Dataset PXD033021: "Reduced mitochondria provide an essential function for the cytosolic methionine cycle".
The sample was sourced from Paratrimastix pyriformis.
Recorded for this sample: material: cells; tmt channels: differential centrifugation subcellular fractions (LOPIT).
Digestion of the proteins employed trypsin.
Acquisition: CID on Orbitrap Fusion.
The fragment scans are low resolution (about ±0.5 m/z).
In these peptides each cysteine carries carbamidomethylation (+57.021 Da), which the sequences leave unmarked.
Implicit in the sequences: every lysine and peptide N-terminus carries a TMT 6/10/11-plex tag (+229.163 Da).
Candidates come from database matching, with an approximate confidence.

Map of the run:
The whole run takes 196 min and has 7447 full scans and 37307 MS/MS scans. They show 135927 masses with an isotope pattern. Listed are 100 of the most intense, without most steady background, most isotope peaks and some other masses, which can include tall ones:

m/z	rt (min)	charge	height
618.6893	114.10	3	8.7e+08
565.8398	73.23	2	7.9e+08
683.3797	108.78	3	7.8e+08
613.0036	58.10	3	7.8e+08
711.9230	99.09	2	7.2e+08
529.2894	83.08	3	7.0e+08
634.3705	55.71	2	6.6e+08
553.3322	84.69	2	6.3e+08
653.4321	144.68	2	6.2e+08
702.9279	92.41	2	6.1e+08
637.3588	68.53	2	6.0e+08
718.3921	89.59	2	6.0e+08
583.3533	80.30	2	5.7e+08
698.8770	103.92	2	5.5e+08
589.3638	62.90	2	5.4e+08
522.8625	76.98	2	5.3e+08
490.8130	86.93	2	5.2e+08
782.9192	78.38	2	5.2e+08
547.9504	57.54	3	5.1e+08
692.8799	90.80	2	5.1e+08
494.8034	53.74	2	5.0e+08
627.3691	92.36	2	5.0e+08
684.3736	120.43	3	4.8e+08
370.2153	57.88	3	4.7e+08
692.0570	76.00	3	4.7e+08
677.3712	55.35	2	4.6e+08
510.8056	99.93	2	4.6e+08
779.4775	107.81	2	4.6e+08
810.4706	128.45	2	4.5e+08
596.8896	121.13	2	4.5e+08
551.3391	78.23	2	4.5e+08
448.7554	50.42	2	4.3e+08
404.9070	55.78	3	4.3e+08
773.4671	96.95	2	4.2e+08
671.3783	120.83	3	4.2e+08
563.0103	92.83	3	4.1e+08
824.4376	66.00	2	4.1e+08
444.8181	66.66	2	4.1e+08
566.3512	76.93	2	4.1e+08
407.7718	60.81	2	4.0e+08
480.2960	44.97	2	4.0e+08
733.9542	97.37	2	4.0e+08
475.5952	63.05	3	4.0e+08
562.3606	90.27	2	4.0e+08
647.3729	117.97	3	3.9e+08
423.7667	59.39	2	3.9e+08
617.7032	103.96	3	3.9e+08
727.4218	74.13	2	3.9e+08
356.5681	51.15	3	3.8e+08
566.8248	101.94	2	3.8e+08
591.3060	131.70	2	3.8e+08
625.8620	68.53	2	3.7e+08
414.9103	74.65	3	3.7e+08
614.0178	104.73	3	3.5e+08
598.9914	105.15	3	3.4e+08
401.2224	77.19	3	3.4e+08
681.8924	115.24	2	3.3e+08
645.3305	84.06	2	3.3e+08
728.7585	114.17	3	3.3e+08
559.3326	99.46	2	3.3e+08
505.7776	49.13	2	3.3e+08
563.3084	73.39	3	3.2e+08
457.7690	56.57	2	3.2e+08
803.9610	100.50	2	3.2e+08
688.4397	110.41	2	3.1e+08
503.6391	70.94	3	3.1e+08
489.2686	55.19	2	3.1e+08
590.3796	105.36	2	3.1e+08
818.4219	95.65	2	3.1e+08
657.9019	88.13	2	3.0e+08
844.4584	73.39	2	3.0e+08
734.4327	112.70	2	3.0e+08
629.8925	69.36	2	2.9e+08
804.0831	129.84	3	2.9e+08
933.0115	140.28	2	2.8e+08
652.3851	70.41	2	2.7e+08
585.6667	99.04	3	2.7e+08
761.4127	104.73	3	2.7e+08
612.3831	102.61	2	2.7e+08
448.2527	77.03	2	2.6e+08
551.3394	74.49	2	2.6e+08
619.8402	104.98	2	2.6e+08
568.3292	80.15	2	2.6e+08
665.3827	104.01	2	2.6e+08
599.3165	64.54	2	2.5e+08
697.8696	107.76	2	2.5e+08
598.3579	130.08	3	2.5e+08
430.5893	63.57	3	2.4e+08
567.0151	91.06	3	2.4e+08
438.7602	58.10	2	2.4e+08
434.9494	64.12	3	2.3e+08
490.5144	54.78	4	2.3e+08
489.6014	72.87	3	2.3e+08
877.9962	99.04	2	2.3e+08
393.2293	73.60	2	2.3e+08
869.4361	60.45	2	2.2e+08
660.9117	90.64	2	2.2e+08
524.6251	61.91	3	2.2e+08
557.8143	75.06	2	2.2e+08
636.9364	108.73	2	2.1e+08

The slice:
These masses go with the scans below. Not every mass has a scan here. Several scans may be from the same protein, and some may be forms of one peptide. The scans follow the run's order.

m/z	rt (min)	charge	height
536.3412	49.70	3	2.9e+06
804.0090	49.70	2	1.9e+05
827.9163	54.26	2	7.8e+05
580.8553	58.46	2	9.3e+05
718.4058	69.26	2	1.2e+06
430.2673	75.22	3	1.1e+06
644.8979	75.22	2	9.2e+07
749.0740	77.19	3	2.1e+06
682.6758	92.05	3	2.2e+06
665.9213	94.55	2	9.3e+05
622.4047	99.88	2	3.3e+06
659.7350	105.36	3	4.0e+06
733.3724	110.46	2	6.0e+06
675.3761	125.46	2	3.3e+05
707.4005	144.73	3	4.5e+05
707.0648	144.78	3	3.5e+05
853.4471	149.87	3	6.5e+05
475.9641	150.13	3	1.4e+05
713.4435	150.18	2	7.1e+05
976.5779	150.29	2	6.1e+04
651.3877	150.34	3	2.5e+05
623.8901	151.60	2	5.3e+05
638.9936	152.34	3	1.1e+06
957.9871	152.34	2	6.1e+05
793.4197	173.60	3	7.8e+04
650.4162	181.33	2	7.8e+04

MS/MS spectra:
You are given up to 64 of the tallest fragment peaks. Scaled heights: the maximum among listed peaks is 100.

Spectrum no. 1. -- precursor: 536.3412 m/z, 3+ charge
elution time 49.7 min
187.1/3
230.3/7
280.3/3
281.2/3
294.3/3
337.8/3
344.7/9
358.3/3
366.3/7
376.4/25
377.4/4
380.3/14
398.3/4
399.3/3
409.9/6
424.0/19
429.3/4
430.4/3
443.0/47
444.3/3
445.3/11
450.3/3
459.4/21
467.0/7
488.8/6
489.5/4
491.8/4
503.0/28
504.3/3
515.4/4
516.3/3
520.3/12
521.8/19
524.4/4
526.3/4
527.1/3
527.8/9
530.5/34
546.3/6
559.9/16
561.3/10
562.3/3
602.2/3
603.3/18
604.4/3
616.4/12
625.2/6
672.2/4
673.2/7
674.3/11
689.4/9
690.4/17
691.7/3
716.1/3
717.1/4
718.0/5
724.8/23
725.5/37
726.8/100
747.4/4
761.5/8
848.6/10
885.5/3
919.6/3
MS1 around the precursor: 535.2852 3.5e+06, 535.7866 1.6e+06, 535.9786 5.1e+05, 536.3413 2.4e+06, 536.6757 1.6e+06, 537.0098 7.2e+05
Candidate peptides:
- KTASASGGIK | very high, 99%
Assigned peaks:
* 376.4 = y1+
* 489.5 = y2+
* 546.3 = y3+
* 603.3 = y4+
* 690.4 = y5+
* 761.5 = y6+
* 848.6 = y7+
* 919.6 = y8+
* 344.7 = b2++
* 380.3 = b3++
* 424.0 = b4++
* 459.4 = b5++
* 503.0 = b6++
* 559.9 = b8++
* 616.4 = b9++
* 530.5 = prec-H2O+++
* 377.4 = y1+ M+1
* 604.4 = y4+ M+1

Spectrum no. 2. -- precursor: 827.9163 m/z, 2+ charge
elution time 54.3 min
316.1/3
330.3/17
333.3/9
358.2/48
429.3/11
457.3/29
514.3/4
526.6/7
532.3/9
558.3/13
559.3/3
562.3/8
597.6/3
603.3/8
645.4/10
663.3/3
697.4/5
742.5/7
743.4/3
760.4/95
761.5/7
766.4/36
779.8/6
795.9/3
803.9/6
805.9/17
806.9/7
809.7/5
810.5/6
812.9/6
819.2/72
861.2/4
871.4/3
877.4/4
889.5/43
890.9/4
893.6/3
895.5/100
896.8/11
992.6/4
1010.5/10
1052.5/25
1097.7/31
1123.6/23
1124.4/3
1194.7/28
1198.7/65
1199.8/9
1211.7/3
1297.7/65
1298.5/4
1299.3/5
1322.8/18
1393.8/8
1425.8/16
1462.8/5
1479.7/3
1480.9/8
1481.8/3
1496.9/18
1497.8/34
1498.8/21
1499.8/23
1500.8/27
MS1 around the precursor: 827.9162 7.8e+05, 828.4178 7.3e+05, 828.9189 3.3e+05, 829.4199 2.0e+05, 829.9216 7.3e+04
Candidate peptides:
- QVTSDEYAAQASR | very high, 99%
Assigned peaks:
* 333.3 = y3+
* 532.3 = y5+
* 603.3 = y6+
* 766.4 = y7+
* 895.5 = y8+
* 1010.5 = y9+
* 1097.7 = y10+
* 1198.7 = y11+
* 1297.7 = y12+
* 358.2 = b1+
* 457.3 = b2+
* 558.3 = b3+
* 645.4 = b4+
* 760.4 = b5+
* 889.5 = b6+
* 1052.5 = b7+
* 1123.6 = b8+
* 1194.7 = b9+
* 1322.8 = b10+
* 1393.8 = b11+
* 1480.9 = b12+
* 316.1 = y3-NH3+
* 514.3 = y5-H2O+
* 877.4 = y8-H2O+
* 992.6 = y9-H2O+
* 742.5 = b5-H2O+
* 871.4 = b6-H2O+
* 1462.8 = b12-H2O+
* 330.3 = a1+
* 429.3 = a2+
* 819.2 = prec-H2O++
* 559.3 = b3+ M+1
* 761.5 = b5+ M+1
* 1199.8 = y11+ M+1
* 1298.5 = y12+ M+1
* 1481.8 = b12+ M+1

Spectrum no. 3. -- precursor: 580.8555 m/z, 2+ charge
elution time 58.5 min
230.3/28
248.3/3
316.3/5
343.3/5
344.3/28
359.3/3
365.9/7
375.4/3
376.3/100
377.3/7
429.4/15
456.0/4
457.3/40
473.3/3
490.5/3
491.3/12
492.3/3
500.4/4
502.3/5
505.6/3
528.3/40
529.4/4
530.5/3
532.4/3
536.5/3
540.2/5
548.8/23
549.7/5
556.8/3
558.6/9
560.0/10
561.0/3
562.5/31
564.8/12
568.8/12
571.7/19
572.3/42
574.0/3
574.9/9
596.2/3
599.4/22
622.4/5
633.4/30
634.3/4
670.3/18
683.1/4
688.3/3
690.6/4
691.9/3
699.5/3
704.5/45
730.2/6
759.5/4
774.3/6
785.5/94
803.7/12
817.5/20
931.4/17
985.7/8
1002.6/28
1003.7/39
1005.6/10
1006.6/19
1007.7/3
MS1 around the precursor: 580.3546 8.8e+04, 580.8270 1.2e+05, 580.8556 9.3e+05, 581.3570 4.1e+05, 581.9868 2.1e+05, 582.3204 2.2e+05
Candidate peptides:
- NLAAADK | very high, 99%
Assigned peaks:
* 376.3 = y1+
* 491.3 = y2+
* 562.5 = y3+
* 633.4 = y4+
* 704.5 = y5+
* 817.5 = y6+
* 344.3 = b1+
* 457.3 = b2+
* 528.3 = b3+
* 599.4 = b4+
* 670.3 = b5+
* 785.5 = b6+
* 359.3 = y1-NH3+
* 473.3 = y2-H2O+
* 316.3 = a1+
* 429.4 = a2+
* 500.4 = a3+
* 572.3 = prec-H2O++
* 377.3 = y1+ M+1
* 492.3 = y2+ M+1
* 529.4 = b3+ M+1
* 634.3 = y4+ M+1

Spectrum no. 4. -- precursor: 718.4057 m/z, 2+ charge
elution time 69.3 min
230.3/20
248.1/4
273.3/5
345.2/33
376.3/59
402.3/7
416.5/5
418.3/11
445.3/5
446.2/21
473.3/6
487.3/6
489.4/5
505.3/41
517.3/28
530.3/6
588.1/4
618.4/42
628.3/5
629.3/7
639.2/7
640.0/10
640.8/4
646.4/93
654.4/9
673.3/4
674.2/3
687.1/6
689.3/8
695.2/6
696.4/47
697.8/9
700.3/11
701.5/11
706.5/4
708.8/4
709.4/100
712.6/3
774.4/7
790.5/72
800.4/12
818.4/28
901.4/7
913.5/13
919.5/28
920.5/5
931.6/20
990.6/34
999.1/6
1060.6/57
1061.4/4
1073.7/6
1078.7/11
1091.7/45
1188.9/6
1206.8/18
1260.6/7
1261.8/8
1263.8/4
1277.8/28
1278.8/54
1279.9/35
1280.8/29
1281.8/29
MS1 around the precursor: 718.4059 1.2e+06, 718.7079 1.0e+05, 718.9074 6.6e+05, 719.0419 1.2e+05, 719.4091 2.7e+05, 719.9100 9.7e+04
Candidate peptides:
- DTAEATLEK | very high, 99%
Assigned peaks:
* 376.3 = y1+
* 505.3 = y2+
* 618.4 = y3+
* 790.5 = y5+
* 919.5 = y6+
* 990.6 = y7+
* 1091.7 = y8+
* 345.2 = b1+
* 446.2 = b2+
* 517.3 = b3+
* 646.4 = b4+
* 818.4 = b6+
* 931.6 = b7+
* 1060.6 = b8+
* 487.3 = y2-H2O+
* 1073.7 = y8-H2O+
* 628.3 = b4-H2O+
* 800.4 = b6-H2O+
* 913.5 = b7-H2O+
* 418.3 = a2+
* 489.4 = a3+
* 689.3 = a5+
* 709.4 = prec-H2O++
* 920.5 = y6+ M+1

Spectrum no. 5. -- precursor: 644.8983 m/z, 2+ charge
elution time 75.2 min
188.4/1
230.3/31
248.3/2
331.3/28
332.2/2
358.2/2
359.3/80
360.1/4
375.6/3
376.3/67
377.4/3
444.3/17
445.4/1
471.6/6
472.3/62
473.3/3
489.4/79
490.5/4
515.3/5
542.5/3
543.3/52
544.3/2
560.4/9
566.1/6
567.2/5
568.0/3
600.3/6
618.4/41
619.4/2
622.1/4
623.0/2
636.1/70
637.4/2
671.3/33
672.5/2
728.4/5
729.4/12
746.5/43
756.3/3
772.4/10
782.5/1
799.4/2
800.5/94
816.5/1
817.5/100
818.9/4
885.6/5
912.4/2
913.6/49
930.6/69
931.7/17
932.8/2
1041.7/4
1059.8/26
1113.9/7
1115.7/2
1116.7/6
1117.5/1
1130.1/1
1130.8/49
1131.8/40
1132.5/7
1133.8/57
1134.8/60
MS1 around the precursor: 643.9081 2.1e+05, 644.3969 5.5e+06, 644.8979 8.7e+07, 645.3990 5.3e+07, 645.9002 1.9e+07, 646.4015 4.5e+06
Candidate peptides:
- EIAQEIK | very high, 99%
Assigned peaks:
* 376.3 = y1+
* 489.4 = y2+
* 618.4 = y3+
* 746.5 = y4+
* 817.5 = y5+
* 930.6 = y6+
* 359.3 = b1+
* 472.3 = b2+
* 543.3 = b3+
* 671.3 = b4+
* 800.5 = b5+
* 913.6 = b6+
* 728.4 = y4-H2O+
* 729.4 = y4-NH3+
* 331.3 = a1+
* 444.3 = a2+
* 515.3 = a3+
* 772.4 = a5+
* 885.6 = a6+
* 636.1 = prec-H2O++
* 360.1 = b1+ M+1
* 377.4 = y1+ M+1
* 473.3 = b2+ M+1
* 490.5 = y2+ M+1
* 544.3 = b3+ M+1
* 619.4 = y3+ M+1
* 672.5 = b4+ M+1
* 931.7 = y6+ M+1

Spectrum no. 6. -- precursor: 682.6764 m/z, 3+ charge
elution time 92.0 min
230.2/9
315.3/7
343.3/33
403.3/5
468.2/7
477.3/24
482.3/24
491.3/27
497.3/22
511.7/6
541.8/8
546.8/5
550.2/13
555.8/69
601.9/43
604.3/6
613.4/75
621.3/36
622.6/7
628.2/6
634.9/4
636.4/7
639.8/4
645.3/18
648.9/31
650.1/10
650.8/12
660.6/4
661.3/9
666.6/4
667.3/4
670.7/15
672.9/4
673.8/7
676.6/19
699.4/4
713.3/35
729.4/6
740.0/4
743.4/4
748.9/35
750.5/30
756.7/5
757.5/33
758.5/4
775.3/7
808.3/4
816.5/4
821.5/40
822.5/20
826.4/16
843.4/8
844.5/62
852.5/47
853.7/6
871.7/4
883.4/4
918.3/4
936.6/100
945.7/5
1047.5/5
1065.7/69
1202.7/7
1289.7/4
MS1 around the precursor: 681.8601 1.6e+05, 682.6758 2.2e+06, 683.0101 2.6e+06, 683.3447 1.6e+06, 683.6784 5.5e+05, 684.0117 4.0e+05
Candidate peptides:
- LPGPYSHEDAEAFVER | very high, 99%
Assigned peaks:
* 403.3 = y3+
* 550.2 = y4+
* 621.3 = y5+
* 750.5 = y6+
* 821.5 = y7+
* 1065.7 = y9+
* 1202.7 = y10+
* 601.9 = y10++
* 1289.7 = y11+
* 645.3 = y11++
* 775.3 = y13++
* 852.5 = y15++
* 343.3 = b1+
* 497.3 = b3+
* 757.5 = b5+
* 844.5 = b6+
* 491.3 = b7++
* 555.8 = b8++
* 613.4 = b9++
* 648.9 = b10++
* 713.3 = b11++
* 748.9 = b12++
* 1047.5 = y9-H2O+
* 636.4 = y11-H2O++
* 843.4 = y15-H2O++
* 826.4 = b6-H2O+
* 482.3 = b7-H2O++
* 740.0 = b12-H2O++
* 315.3 = a1+
* 816.5 = a6+
* 936.6 = b15++ or y8+
* 676.6 = prec-H2O+++
* 758.5 = b5+ M+1

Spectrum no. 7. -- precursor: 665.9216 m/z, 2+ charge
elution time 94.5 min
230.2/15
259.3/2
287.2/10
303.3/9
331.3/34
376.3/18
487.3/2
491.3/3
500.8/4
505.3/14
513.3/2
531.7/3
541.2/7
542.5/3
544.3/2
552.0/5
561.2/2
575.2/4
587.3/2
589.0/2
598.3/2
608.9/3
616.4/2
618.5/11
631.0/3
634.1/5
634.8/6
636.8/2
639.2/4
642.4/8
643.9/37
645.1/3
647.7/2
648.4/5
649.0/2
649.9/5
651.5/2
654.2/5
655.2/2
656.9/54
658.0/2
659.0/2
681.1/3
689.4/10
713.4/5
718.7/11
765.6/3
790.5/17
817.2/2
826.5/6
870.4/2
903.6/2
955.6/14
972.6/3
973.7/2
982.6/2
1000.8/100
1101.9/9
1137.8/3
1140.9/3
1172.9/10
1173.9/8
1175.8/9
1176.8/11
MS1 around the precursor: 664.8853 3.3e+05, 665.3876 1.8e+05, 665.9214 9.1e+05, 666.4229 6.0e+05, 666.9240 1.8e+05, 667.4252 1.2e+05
Candidate peptides:
- TPLTALEK | very high, 99%
Assigned peaks:
* 376.3 = y1+
* 505.3 = y2+
* 618.5 = y3+
* 689.4 = y4+
* 790.5 = y5+
* 1000.8 = y7+
* 500.8 = y7++
* 331.3 = b1+
* 541.2 = b3+
* 642.4 = b4+
* 713.4 = b5+
* 826.5 = b6+
* 955.6 = b7+
* 303.3 = a1+
* 513.3 = a3+
* 656.9 = prec-H2O++

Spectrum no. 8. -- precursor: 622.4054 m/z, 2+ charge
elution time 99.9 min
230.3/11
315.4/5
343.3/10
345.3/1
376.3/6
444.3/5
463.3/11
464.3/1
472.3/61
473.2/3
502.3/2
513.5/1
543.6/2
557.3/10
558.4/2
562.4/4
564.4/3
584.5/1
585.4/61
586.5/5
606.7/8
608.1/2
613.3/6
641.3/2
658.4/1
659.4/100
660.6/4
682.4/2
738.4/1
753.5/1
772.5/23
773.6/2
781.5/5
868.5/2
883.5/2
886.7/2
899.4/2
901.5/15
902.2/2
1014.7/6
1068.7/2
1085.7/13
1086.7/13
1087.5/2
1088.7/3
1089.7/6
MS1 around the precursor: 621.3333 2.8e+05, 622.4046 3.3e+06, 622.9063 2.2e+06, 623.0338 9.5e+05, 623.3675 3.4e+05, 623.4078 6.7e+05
Candidate peptides:
- LEIPVSK | very high, 99%
Assigned peaks:
* 376.3 = y1+
* 463.3 = y2+
* 562.4 = y3+
* 659.4 = y4+
* 772.5 = y5+
* 901.5 = y6+
* 343.3 = b1+
* 472.3 = b2+
* 585.4 = b3+
* 682.4 = b4+
* 781.5 = b5+
* 868.5 = b6+
* 883.5 = y6-H2O+
* 315.4 = a1+
* 444.3 = a2+
* 557.3 = a3+
* 613.3 = prec-H2O++
* 464.3 = y2+ M+1
* 473.2 = b2+ M+1
* 586.5 = b3+ M+1
* 660.6 = y4+ M+1
* 773.6 = y5+ M+1

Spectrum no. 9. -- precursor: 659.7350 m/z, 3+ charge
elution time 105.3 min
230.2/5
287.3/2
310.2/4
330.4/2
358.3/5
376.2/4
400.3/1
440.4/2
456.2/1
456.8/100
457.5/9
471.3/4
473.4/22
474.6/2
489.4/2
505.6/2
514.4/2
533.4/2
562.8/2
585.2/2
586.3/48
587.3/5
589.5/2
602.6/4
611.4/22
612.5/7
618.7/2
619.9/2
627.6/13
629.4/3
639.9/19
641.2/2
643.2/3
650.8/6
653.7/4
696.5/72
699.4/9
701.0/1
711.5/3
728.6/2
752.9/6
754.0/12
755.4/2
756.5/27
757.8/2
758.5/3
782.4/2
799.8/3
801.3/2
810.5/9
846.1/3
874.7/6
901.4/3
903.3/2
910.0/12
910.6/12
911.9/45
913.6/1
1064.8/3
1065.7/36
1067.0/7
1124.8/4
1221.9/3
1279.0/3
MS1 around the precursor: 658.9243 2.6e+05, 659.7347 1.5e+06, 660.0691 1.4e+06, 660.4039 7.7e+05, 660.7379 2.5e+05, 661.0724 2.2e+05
Candidate peptides:
- GALDLGPPDLAVRPK | very high, 99%
Assigned peaks:
* 376.2 = y1+
* 473.4 = y2+
* 629.4 = y3+
* 728.6 = y4+
* 456.8 = y6++
* 514.4 = y7++
* 1124.8 = y8+
* 1221.9 = y9+
* 639.9 = y10++
* 696.5 = y11++
* 754.0 = y12++
* 810.5 = y13++
* 846.1 = y14++
* 287.3 = b1+
* 471.3 = b3+
* 586.3 = b4+
* 699.4 = b5+
* 756.5 = b6+
* 1065.7 = b9+
* 533.4 = b9++
* 752.9 = b13++
* 711.5 = y4-NH3+
* 330.4 = a2+
* 611.4 = y9++ or y3-H2O+
* 474.6 = y2+ M+1
* 587.3 = b4+ M+1

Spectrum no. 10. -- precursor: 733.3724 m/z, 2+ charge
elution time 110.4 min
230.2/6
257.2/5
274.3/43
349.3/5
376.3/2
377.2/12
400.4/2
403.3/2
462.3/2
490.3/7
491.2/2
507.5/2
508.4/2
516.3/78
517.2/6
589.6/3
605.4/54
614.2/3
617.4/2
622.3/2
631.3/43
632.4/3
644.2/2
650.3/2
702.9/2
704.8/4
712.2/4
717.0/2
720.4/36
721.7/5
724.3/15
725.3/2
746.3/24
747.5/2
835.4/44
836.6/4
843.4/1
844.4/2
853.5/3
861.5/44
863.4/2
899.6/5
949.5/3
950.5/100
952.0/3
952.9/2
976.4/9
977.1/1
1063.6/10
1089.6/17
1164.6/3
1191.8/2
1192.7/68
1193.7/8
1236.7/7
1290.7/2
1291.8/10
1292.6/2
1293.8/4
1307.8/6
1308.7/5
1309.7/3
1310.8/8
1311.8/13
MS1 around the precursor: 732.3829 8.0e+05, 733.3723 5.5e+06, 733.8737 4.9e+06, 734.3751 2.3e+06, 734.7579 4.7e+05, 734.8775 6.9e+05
Candidate peptides:
- FLDDDDLEVR | very high, 99%
Assigned peaks:
* 274.3 = y2+
* 403.3 = y3+
* 516.3 = y4+
* 631.3 = y5+
* 746.3 = y6+
* 861.5 = y7+
* 976.4 = y8+
* 1089.6 = y9+
* 377.2 = b1+
* 490.3 = b2+
* 605.4 = b3+
* 720.4 = b4+
* 835.4 = b5+
* 950.5 = b6+
* 1063.6 = b7+
* 1192.7 = b8+
* 1291.8 = b9+
* 257.2 = y2-NH3+
* 614.2 = y5-NH3+
* 349.3 = a1+
* 462.3 = a2+
* 1164.6 = a8+
* 724.3 = prec-H2O++
* 491.2 = b2+ M+1
* 517.2 = y4+ M+1
* 632.4 = y5+ M+1
* 836.6 = b5+ M+1
* 1193.7 = b8+ M+1
* 1292.6 = b9+ M+1

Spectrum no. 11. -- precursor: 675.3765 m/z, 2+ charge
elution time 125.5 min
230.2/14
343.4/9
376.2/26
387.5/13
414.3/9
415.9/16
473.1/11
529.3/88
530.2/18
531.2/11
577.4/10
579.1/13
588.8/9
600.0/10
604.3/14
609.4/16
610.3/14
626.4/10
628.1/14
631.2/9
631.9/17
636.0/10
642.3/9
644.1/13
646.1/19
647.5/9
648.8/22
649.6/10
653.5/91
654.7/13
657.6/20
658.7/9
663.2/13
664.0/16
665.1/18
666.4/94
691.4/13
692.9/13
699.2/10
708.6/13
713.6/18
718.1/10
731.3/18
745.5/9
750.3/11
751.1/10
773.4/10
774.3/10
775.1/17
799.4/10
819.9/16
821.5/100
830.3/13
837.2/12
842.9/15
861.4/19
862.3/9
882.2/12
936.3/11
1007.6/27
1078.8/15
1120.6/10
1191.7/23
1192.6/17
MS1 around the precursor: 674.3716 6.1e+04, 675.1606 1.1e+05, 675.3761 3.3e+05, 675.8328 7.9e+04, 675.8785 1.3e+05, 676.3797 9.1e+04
Candidate peptides:
- LADIMGFTPR | very high, 99%
Assigned peaks:
* 577.4 = y5+
* 708.6 = y6+
* 821.5 = y7+
* 1007.6 = y9+
* 343.4 = b1+
* 414.3 = b2+
* 529.3 = b3+
* 642.3 = b4+
* 773.4 = b5+
* 1078.8 = b8+
* 691.4 = y6-NH3+
* 666.4 = prec-H2O++
* 530.2 = b3+ M+1

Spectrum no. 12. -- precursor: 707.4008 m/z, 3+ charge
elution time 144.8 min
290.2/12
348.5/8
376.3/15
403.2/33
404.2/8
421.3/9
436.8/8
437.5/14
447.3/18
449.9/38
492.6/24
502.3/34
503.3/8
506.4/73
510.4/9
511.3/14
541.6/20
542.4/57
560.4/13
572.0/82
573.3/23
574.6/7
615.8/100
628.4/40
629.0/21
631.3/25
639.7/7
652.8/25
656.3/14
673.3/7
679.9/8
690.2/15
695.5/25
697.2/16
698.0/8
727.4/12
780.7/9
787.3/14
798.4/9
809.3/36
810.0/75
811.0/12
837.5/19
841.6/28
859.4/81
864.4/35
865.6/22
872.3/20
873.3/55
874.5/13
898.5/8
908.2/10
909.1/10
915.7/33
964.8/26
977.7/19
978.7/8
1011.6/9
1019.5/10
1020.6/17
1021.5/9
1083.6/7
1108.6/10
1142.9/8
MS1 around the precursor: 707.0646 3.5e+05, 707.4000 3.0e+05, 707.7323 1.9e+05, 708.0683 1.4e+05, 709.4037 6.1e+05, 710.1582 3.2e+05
Candidate peptides:
- LTPTAQGLMLYQAVIDR as its M+1 isotope | very high, 99%
Assigned peaks:
* 290.2 = y2+
* 403.2 = y3+
* 502.3 = y4+
* 573.3 = y5+
* 864.4 = y7+
* 1108.6 = y9+
* 639.7 = y11++
* 841.6 = b6+
* 898.5 = b7+
* 449.9 = b7++
* 1011.6 = b8+
* 506.4 = b8++
* 572.0 = b9++
* 628.4 = b10++
* 809.3 = b13++
* 859.4 = b14++
* 915.7 = b15++
* 404.2 = y3+ M+1
* 503.3 = y4+ M+1
* 865.6 = y7+ M+1

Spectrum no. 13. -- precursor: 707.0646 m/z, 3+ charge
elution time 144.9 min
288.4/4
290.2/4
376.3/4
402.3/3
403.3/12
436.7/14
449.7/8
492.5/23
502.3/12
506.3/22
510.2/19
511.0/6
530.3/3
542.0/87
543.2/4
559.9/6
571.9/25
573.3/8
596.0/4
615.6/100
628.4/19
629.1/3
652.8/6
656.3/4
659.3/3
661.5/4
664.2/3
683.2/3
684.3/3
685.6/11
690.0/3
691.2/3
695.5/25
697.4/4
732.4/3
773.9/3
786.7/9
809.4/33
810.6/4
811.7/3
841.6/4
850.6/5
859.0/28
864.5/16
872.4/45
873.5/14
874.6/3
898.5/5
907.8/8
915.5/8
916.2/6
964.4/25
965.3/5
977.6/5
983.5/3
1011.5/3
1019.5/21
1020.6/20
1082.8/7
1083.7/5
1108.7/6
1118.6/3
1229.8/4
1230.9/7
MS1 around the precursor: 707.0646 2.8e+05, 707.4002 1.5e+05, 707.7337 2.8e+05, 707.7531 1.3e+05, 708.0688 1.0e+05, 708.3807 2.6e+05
Candidate peptides:
- LTPTAQGLMLYQAVIDR | high, 90%
Assigned peaks:
* 290.2 = y2+
* 403.3 = y3+
* 502.3 = y4+
* 573.3 = y5+
* 864.5 = y7+
* 977.6 = y8+
* 1108.7 = y9+
* 841.6 = b6+
* 898.5 = b7+
* 449.7 = b7++
* 1011.5 = b8+
* 506.3 = b8++
* 571.9 = b9++
* 628.4 = b10++
* 773.9 = b12++
* 809.4 = b13++
* 859.0 = b14++
* 964.4 = b16-H2O++
* 685.6 = a5+
* 695.5 = b5-H2O+ or y12-NH3++

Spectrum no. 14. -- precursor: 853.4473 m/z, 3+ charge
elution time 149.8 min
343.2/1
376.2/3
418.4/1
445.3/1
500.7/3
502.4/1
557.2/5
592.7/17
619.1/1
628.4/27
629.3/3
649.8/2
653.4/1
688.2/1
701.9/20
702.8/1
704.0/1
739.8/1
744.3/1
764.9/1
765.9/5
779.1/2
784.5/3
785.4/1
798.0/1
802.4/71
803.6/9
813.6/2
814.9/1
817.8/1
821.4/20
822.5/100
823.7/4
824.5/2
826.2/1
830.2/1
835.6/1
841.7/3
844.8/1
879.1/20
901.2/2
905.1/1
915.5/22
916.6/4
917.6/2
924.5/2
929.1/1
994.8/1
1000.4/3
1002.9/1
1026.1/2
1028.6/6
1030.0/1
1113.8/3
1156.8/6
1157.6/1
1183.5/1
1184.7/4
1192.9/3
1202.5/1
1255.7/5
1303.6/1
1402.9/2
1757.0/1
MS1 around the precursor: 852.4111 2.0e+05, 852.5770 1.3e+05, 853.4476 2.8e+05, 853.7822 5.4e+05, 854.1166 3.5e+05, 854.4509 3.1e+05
Candidate peptides:
- NNQEGEVLAAFQLLPMEQAAR | very high, 99%
Assigned peaks:
* 802.4 = y7+
* 915.5 = y8+
* 1028.6 = y9+
* 901.2 = b6+
* 1000.4 = b7+
* 1113.8 = b8+
* 1184.7 = b9+
* 592.7 = b9++
* 1255.7 = b10+
* 628.4 = b10++
* 1402.9 = b11+
* 701.9 = b11++
* 765.9 = b12++
* 822.5 = b13++
* 1757.0 = b14+
* 879.1 = b14++
* 1192.9 = b20++
* 784.5 = y7-H2O+
* 821.4 = y15-NH3++
* 813.6 = b13-H2O++
* 785.4 = y7-H2O+ M+1
* 916.6 = y8+ M+1

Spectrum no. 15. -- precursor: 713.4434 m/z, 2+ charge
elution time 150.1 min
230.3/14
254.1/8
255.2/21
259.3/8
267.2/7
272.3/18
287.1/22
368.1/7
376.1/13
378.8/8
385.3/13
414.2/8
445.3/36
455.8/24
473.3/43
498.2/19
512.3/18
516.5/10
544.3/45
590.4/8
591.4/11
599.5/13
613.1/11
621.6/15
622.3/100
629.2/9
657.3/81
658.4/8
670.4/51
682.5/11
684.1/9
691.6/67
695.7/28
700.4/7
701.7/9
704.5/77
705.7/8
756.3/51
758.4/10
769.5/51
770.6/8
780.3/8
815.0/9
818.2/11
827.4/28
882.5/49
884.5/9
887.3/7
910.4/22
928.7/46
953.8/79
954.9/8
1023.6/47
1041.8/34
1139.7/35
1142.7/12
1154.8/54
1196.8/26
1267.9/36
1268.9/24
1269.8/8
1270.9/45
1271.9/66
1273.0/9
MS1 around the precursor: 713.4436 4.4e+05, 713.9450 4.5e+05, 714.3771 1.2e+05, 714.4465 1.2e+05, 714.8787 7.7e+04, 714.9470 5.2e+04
Candidate peptides:
- GWALVATLLPR | very high, 99%
Assigned peaks:
* 272.3 = y2+
* 385.3 = y3+
* 498.2 = y4+
* 599.5 = y5+
* 670.4 = y6+
* 769.5 = y7+
* 882.5 = y8+
* 953.8 = y9+
* 1139.7 = y10+
* 287.1 = b1+
* 473.3 = b2+
* 544.3 = b3+
* 657.3 = b4+
* 756.3 = b5+
* 827.4 = b6+
* 928.7 = b7+
* 1041.8 = b8+
* 1154.8 = b9+
* 254.1 = y2-H2O+
* 255.2 = y2-NH3+
* 368.1 = y3-NH3+
* 910.4 = b7-H2O+
* 1023.6 = b8-H2O+
* 259.3 = a1+
* 445.3 = a2+
* 516.5 = a3+
* 704.5 = prec-H2O++
* 658.4 = b4+ M+1
* 770.6 = y7+ M+1
* 954.9 = y9+ M+1

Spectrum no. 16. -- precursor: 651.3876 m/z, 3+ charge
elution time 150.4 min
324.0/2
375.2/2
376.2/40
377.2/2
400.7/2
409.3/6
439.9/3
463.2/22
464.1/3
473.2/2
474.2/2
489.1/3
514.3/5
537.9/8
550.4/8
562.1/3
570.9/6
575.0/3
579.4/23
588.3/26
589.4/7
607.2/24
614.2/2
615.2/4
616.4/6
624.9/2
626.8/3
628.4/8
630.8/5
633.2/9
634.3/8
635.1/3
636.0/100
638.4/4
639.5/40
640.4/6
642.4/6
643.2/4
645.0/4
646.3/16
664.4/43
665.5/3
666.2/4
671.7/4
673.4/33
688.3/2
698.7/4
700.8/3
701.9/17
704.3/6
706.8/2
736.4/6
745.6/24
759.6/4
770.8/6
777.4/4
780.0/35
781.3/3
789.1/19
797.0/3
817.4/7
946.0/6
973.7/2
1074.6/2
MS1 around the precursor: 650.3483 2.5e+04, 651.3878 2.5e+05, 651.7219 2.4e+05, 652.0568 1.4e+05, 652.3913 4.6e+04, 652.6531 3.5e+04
Candidate peptides:
- LTFLLQETLGGSSK | very high, 99%
Assigned peaks:
* 376.2 = y1+
* 463.2 = y2+
* 607.2 = y4+
* 664.4 = y5+
* 777.4 = y6+
* 624.9 = y10++
* 704.3 = b4+
* 817.4 = b5+
* 1074.6 = b7+
* 588.3 = b8++
* 673.4 = b10++
* 701.9 = b11++
* 745.6 = b12++
* 789.1 = b13++
* 646.3 = y5-H2O+
* 579.4 = b8-H2O++
* 636.0 = b9-H2O++
* 780.0 = b13-H2O++
* 377.2 = y1+ M+1
* 464.1 = y2+ M+1
* 665.5 = y5+ M+1

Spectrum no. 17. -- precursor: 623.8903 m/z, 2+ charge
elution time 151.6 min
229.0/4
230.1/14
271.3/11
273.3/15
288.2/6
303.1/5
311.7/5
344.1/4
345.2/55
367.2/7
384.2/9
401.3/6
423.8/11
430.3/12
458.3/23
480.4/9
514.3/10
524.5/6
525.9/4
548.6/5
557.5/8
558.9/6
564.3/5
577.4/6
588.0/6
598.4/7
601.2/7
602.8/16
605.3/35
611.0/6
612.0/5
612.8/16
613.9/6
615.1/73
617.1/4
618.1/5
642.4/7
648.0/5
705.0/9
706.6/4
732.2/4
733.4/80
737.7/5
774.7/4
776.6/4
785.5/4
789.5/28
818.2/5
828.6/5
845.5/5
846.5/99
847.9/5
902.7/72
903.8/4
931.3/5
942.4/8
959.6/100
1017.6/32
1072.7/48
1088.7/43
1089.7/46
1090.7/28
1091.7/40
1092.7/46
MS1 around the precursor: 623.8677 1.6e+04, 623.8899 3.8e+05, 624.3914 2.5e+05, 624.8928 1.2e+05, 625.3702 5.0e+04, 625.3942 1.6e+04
Candidate peptides:
- DLFQLLLR | very high, 99%
Assigned peaks:
* 288.2 = y2+
* 401.3 = y3+
* 514.3 = y4+
* 642.4 = y5+
* 789.5 = y6+
* 902.7 = y7+
* 345.2 = b1+
* 458.3 = b2+
* 605.3 = b3+
* 733.4 = b4+
* 846.5 = b5+
* 959.6 = b6+
* 1072.7 = b7+
* 384.2 = y3-NH3+
* 942.4 = b6-NH3+
* 430.3 = a2+
* 577.4 = a3+
* 615.1 = prec-H2O++
* 903.8 = y7+ M+1

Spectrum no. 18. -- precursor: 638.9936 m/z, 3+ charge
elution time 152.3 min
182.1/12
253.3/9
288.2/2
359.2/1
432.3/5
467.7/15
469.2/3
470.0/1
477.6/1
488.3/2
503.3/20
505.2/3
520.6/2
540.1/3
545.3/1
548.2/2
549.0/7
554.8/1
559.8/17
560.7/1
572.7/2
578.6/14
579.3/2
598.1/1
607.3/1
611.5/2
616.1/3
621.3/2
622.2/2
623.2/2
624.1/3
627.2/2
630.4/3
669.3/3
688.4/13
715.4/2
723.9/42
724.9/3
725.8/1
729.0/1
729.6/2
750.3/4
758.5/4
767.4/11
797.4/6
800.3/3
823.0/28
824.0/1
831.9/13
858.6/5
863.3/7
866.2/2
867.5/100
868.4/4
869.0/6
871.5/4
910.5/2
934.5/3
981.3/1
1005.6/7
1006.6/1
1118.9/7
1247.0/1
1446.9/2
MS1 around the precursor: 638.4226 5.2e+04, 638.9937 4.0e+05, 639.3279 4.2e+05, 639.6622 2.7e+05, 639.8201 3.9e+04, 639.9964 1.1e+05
Candidate peptides:
- FQSSAIAALQEASEAY | high, 90%
Assigned peaks:
* 182.1 = y1+
* 253.3 = y2+
* 469.2 = y4+
* 540.1 = y5+
* 669.3 = y6+
* 797.4 = y7+
* 910.5 = y8+
* 505.2 = b2+
* 750.3 = b5+
* 934.5 = b7+
* 467.7 = b7++
* 1005.6 = b8+
* 503.3 = b8++
* 1118.9 = b9+
* 559.8 = b9++
* 624.1 = b10++
* 688.4 = b11++
* 1446.9 = b12+
* 723.9 = b12++
* 767.4 = b13++
* 831.9 = b14++
* 867.5 = b15++
* 488.3 = b2-NH3+
* 758.5 = b13-H2O++
* 823.0 = b14-H2O++
* 858.6 = b15-H2O++
* 470.0 = y4+ M+1
* 1006.6 = b8+ M+1

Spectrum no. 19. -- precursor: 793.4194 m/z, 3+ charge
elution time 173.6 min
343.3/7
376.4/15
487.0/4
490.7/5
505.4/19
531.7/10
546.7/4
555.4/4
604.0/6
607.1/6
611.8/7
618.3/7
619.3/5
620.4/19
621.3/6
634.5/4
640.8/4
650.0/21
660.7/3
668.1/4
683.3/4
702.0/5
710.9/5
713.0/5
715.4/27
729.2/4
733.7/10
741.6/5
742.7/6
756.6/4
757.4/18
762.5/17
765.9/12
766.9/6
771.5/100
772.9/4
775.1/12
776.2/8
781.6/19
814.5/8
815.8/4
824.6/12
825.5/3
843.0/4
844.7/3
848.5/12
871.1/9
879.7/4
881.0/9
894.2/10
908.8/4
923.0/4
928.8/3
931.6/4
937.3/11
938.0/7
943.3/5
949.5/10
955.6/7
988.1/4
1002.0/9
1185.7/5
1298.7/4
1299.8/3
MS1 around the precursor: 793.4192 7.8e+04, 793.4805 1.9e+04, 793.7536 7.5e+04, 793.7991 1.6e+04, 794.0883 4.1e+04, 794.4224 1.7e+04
Candidate peptides:
- IPSLDSLDDLMTDLDEK | very high, 99%
Assigned peaks:
* 376.4 = y1+
* 505.4 = y2+
* 620.4 = y3+
* 848.5 = y5+
* 949.5 = y6+
* 343.3 = b1+
* 955.6 = b7+
* 1185.7 = b9+
* 1298.7 = b10+
* 650.0 = b10++
* 765.9 = b12++
* 937.3 = b15++
* 1002.0 = b16++
* 931.6 = y6-H2O+
* 824.6 = b6-H2O+
* 871.1 = b14-H2O++
* 715.4 = b11++ or y4-H2O+
* 814.5 = a6+ or b13-H2O++
* 621.3 = y3+ M+1
* 825.5 = b6-H2O+ M+1
* 1299.8 = b10+ M+1

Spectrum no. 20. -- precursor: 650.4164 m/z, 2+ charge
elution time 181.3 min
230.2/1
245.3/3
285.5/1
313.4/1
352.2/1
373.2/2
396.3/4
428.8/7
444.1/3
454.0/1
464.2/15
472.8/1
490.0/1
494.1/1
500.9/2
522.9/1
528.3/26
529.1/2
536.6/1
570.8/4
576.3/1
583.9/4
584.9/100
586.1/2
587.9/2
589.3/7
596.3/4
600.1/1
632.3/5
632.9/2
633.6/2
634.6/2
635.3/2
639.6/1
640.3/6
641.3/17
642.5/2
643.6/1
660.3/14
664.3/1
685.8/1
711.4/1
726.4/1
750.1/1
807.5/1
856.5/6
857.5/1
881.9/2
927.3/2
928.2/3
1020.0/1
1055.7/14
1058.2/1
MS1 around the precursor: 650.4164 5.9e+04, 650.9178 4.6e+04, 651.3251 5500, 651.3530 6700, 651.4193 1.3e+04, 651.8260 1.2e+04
Candidate peptides:
- LFVAPVAQLL | very high, 99%
Assigned peaks:
* 245.3 = y2+
* 373.2 = y3+
* 444.1 = y4+
* 640.3 = y6+
* 589.3 = b3+
* 660.3 = b4+
* 856.5 = b6+
* 927.3 = b7+
* 1055.7 = b8+
* 632.3 = a4+
* 641.3 = prec-H2O++
* 857.5 = b6+ M+1

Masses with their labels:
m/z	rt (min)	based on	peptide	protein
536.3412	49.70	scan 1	KTASASGGIK	Histone H3 (A0ABQ8URU0)
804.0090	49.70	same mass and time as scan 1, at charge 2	KTASASGGIK	Histone H3 (A0ABQ8URU0)
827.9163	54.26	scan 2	QVTSDEYAAQASR	PH domain-containing protein (A0ABQ8USC6)
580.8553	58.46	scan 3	NLAAADK	Growth hormone-regulated TBC protein 1 (A0ABQ8UJ36)
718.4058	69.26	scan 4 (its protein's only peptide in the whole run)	DTAEATLEK	Intraflagellar Transport Protein 72/74 (A0ABQ8UAK9) (rests on one peptide)
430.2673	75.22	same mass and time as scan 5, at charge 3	EIAQEIK	a variant or close relative of Histone H3 (A0ABQ8URU0)
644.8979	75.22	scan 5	EIAQEIK	a variant or close relative of Histone H3 (A0ABQ8URU0)
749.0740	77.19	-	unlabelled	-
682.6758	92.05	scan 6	LPGPYSHEDAEAFVER	Ubiquitin-activating enzyme E1 1 (A0ABQ8UUX3)
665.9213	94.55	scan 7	TPLTALEK	Interferon-related developmental regulator N-terminal domain-containing protein (A0ABQ8UL64)
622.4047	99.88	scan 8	LEIPVSK	Growth hormone-regulated TBC protein 1 (A0ABQ8UJ36)
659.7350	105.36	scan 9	GALDLGPPDLAVRPK	Interferon-related developmental regulator N-terminal domain-containing protein (A0ABQ8UL64)
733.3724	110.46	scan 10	FLDDDDLEVR	Interferon-related developmental regulator N-terminal domain-containing protein (A0ABQ8UL64)
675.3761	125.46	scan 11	LADIMGFTPR	Growth hormone-regulated TBC protein 1 (A0ABQ8UJ36)
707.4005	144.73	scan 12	LTPTAQGLMLYQAVIDR as its M+1 isotope	PH domain-containing protein (A0ABQ8USC6)
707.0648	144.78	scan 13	LTPTAQGLMLYQAVIDR	PH domain-containing protein (A0ABQ8USC6)
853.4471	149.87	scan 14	NNQEGEVLAAFQLLPMEQAAR	Growth hormone-regulated TBC protein 1 (A0ABQ8UJ36)
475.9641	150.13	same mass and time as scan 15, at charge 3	GWALVATLLPR	Interferon-related developmental regulator N-terminal domain-containing protein (A0ABQ8UL64)
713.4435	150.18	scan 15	GWALVATLLPR	Interferon-related developmental regulator N-terminal domain-containing protein (A0ABQ8UL64)
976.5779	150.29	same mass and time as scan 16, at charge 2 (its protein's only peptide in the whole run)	LTFLLQETLGGSSK	Carboxy-terminal kinesin 2 (A0ABQ8UR52) (rests on one peptide)
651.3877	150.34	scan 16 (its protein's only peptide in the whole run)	LTFLLQETLGGSSK	Carboxy-terminal kinesin 2 (A0ABQ8UR52) (rests on one peptide)
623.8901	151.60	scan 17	DLFQLLLR	PH domain-containing protein (A0ABQ8USC6)
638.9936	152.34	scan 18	FQSSAIAALQEASEAY	Histone H3 (A0ABQ8URU0)
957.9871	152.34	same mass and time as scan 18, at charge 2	FQSSAIAALQEASEAY	Histone H3 (A0ABQ8URU0)
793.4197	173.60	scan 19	IPSLDSLDDLMTDLDEK	Interferon-related developmental regulator N-terminal domain-containing protein (A0ABQ8UL64)
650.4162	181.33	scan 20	LFVAPVAQLL	Ubiquitin-activating enzyme E1 1 (A0ABQ8UUX3)

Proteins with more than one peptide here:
- Scans 1, 5 and 18: 3 peptides of Histone H3 (PAPYR_2629, A0ABQ8URU0) or of its close relatives.
- Scans 2, 12, 13 and 17: 3 peptides of PH domain-containing protein (PAPYR_2006, A0ABQ8USC6). These scans cover residues 120-136, 315-322 and 502-514 of its 1171 residues.
- Scans 3, 8, 11 and 14: 4 peptides of Growth hormone-regulated TBC protein 1 (PAPYR_4765, A0ABQ8UJ36). These scans cover residues 446-455, 522-528, 612-618 and 639-659 of its 1229 residues.
- Scans 6 and 20: 2 peptides of Ubiquitin-activating enzyme E1 1 (PAPYR_3168, A0ABQ8UUX3). These scans cover residues 311-326 and 567-576 of its 1113 residues.
- Scans 7, 9, 10, 15 and 19: 5 peptides of Interferon-related developmental regulator N-terminal domain-containing protein (PAPYR_4006, A0ABQ8UL64). These scans cover residues 49-65, 199-209, 225-234 and 388-410 of its 446 residues.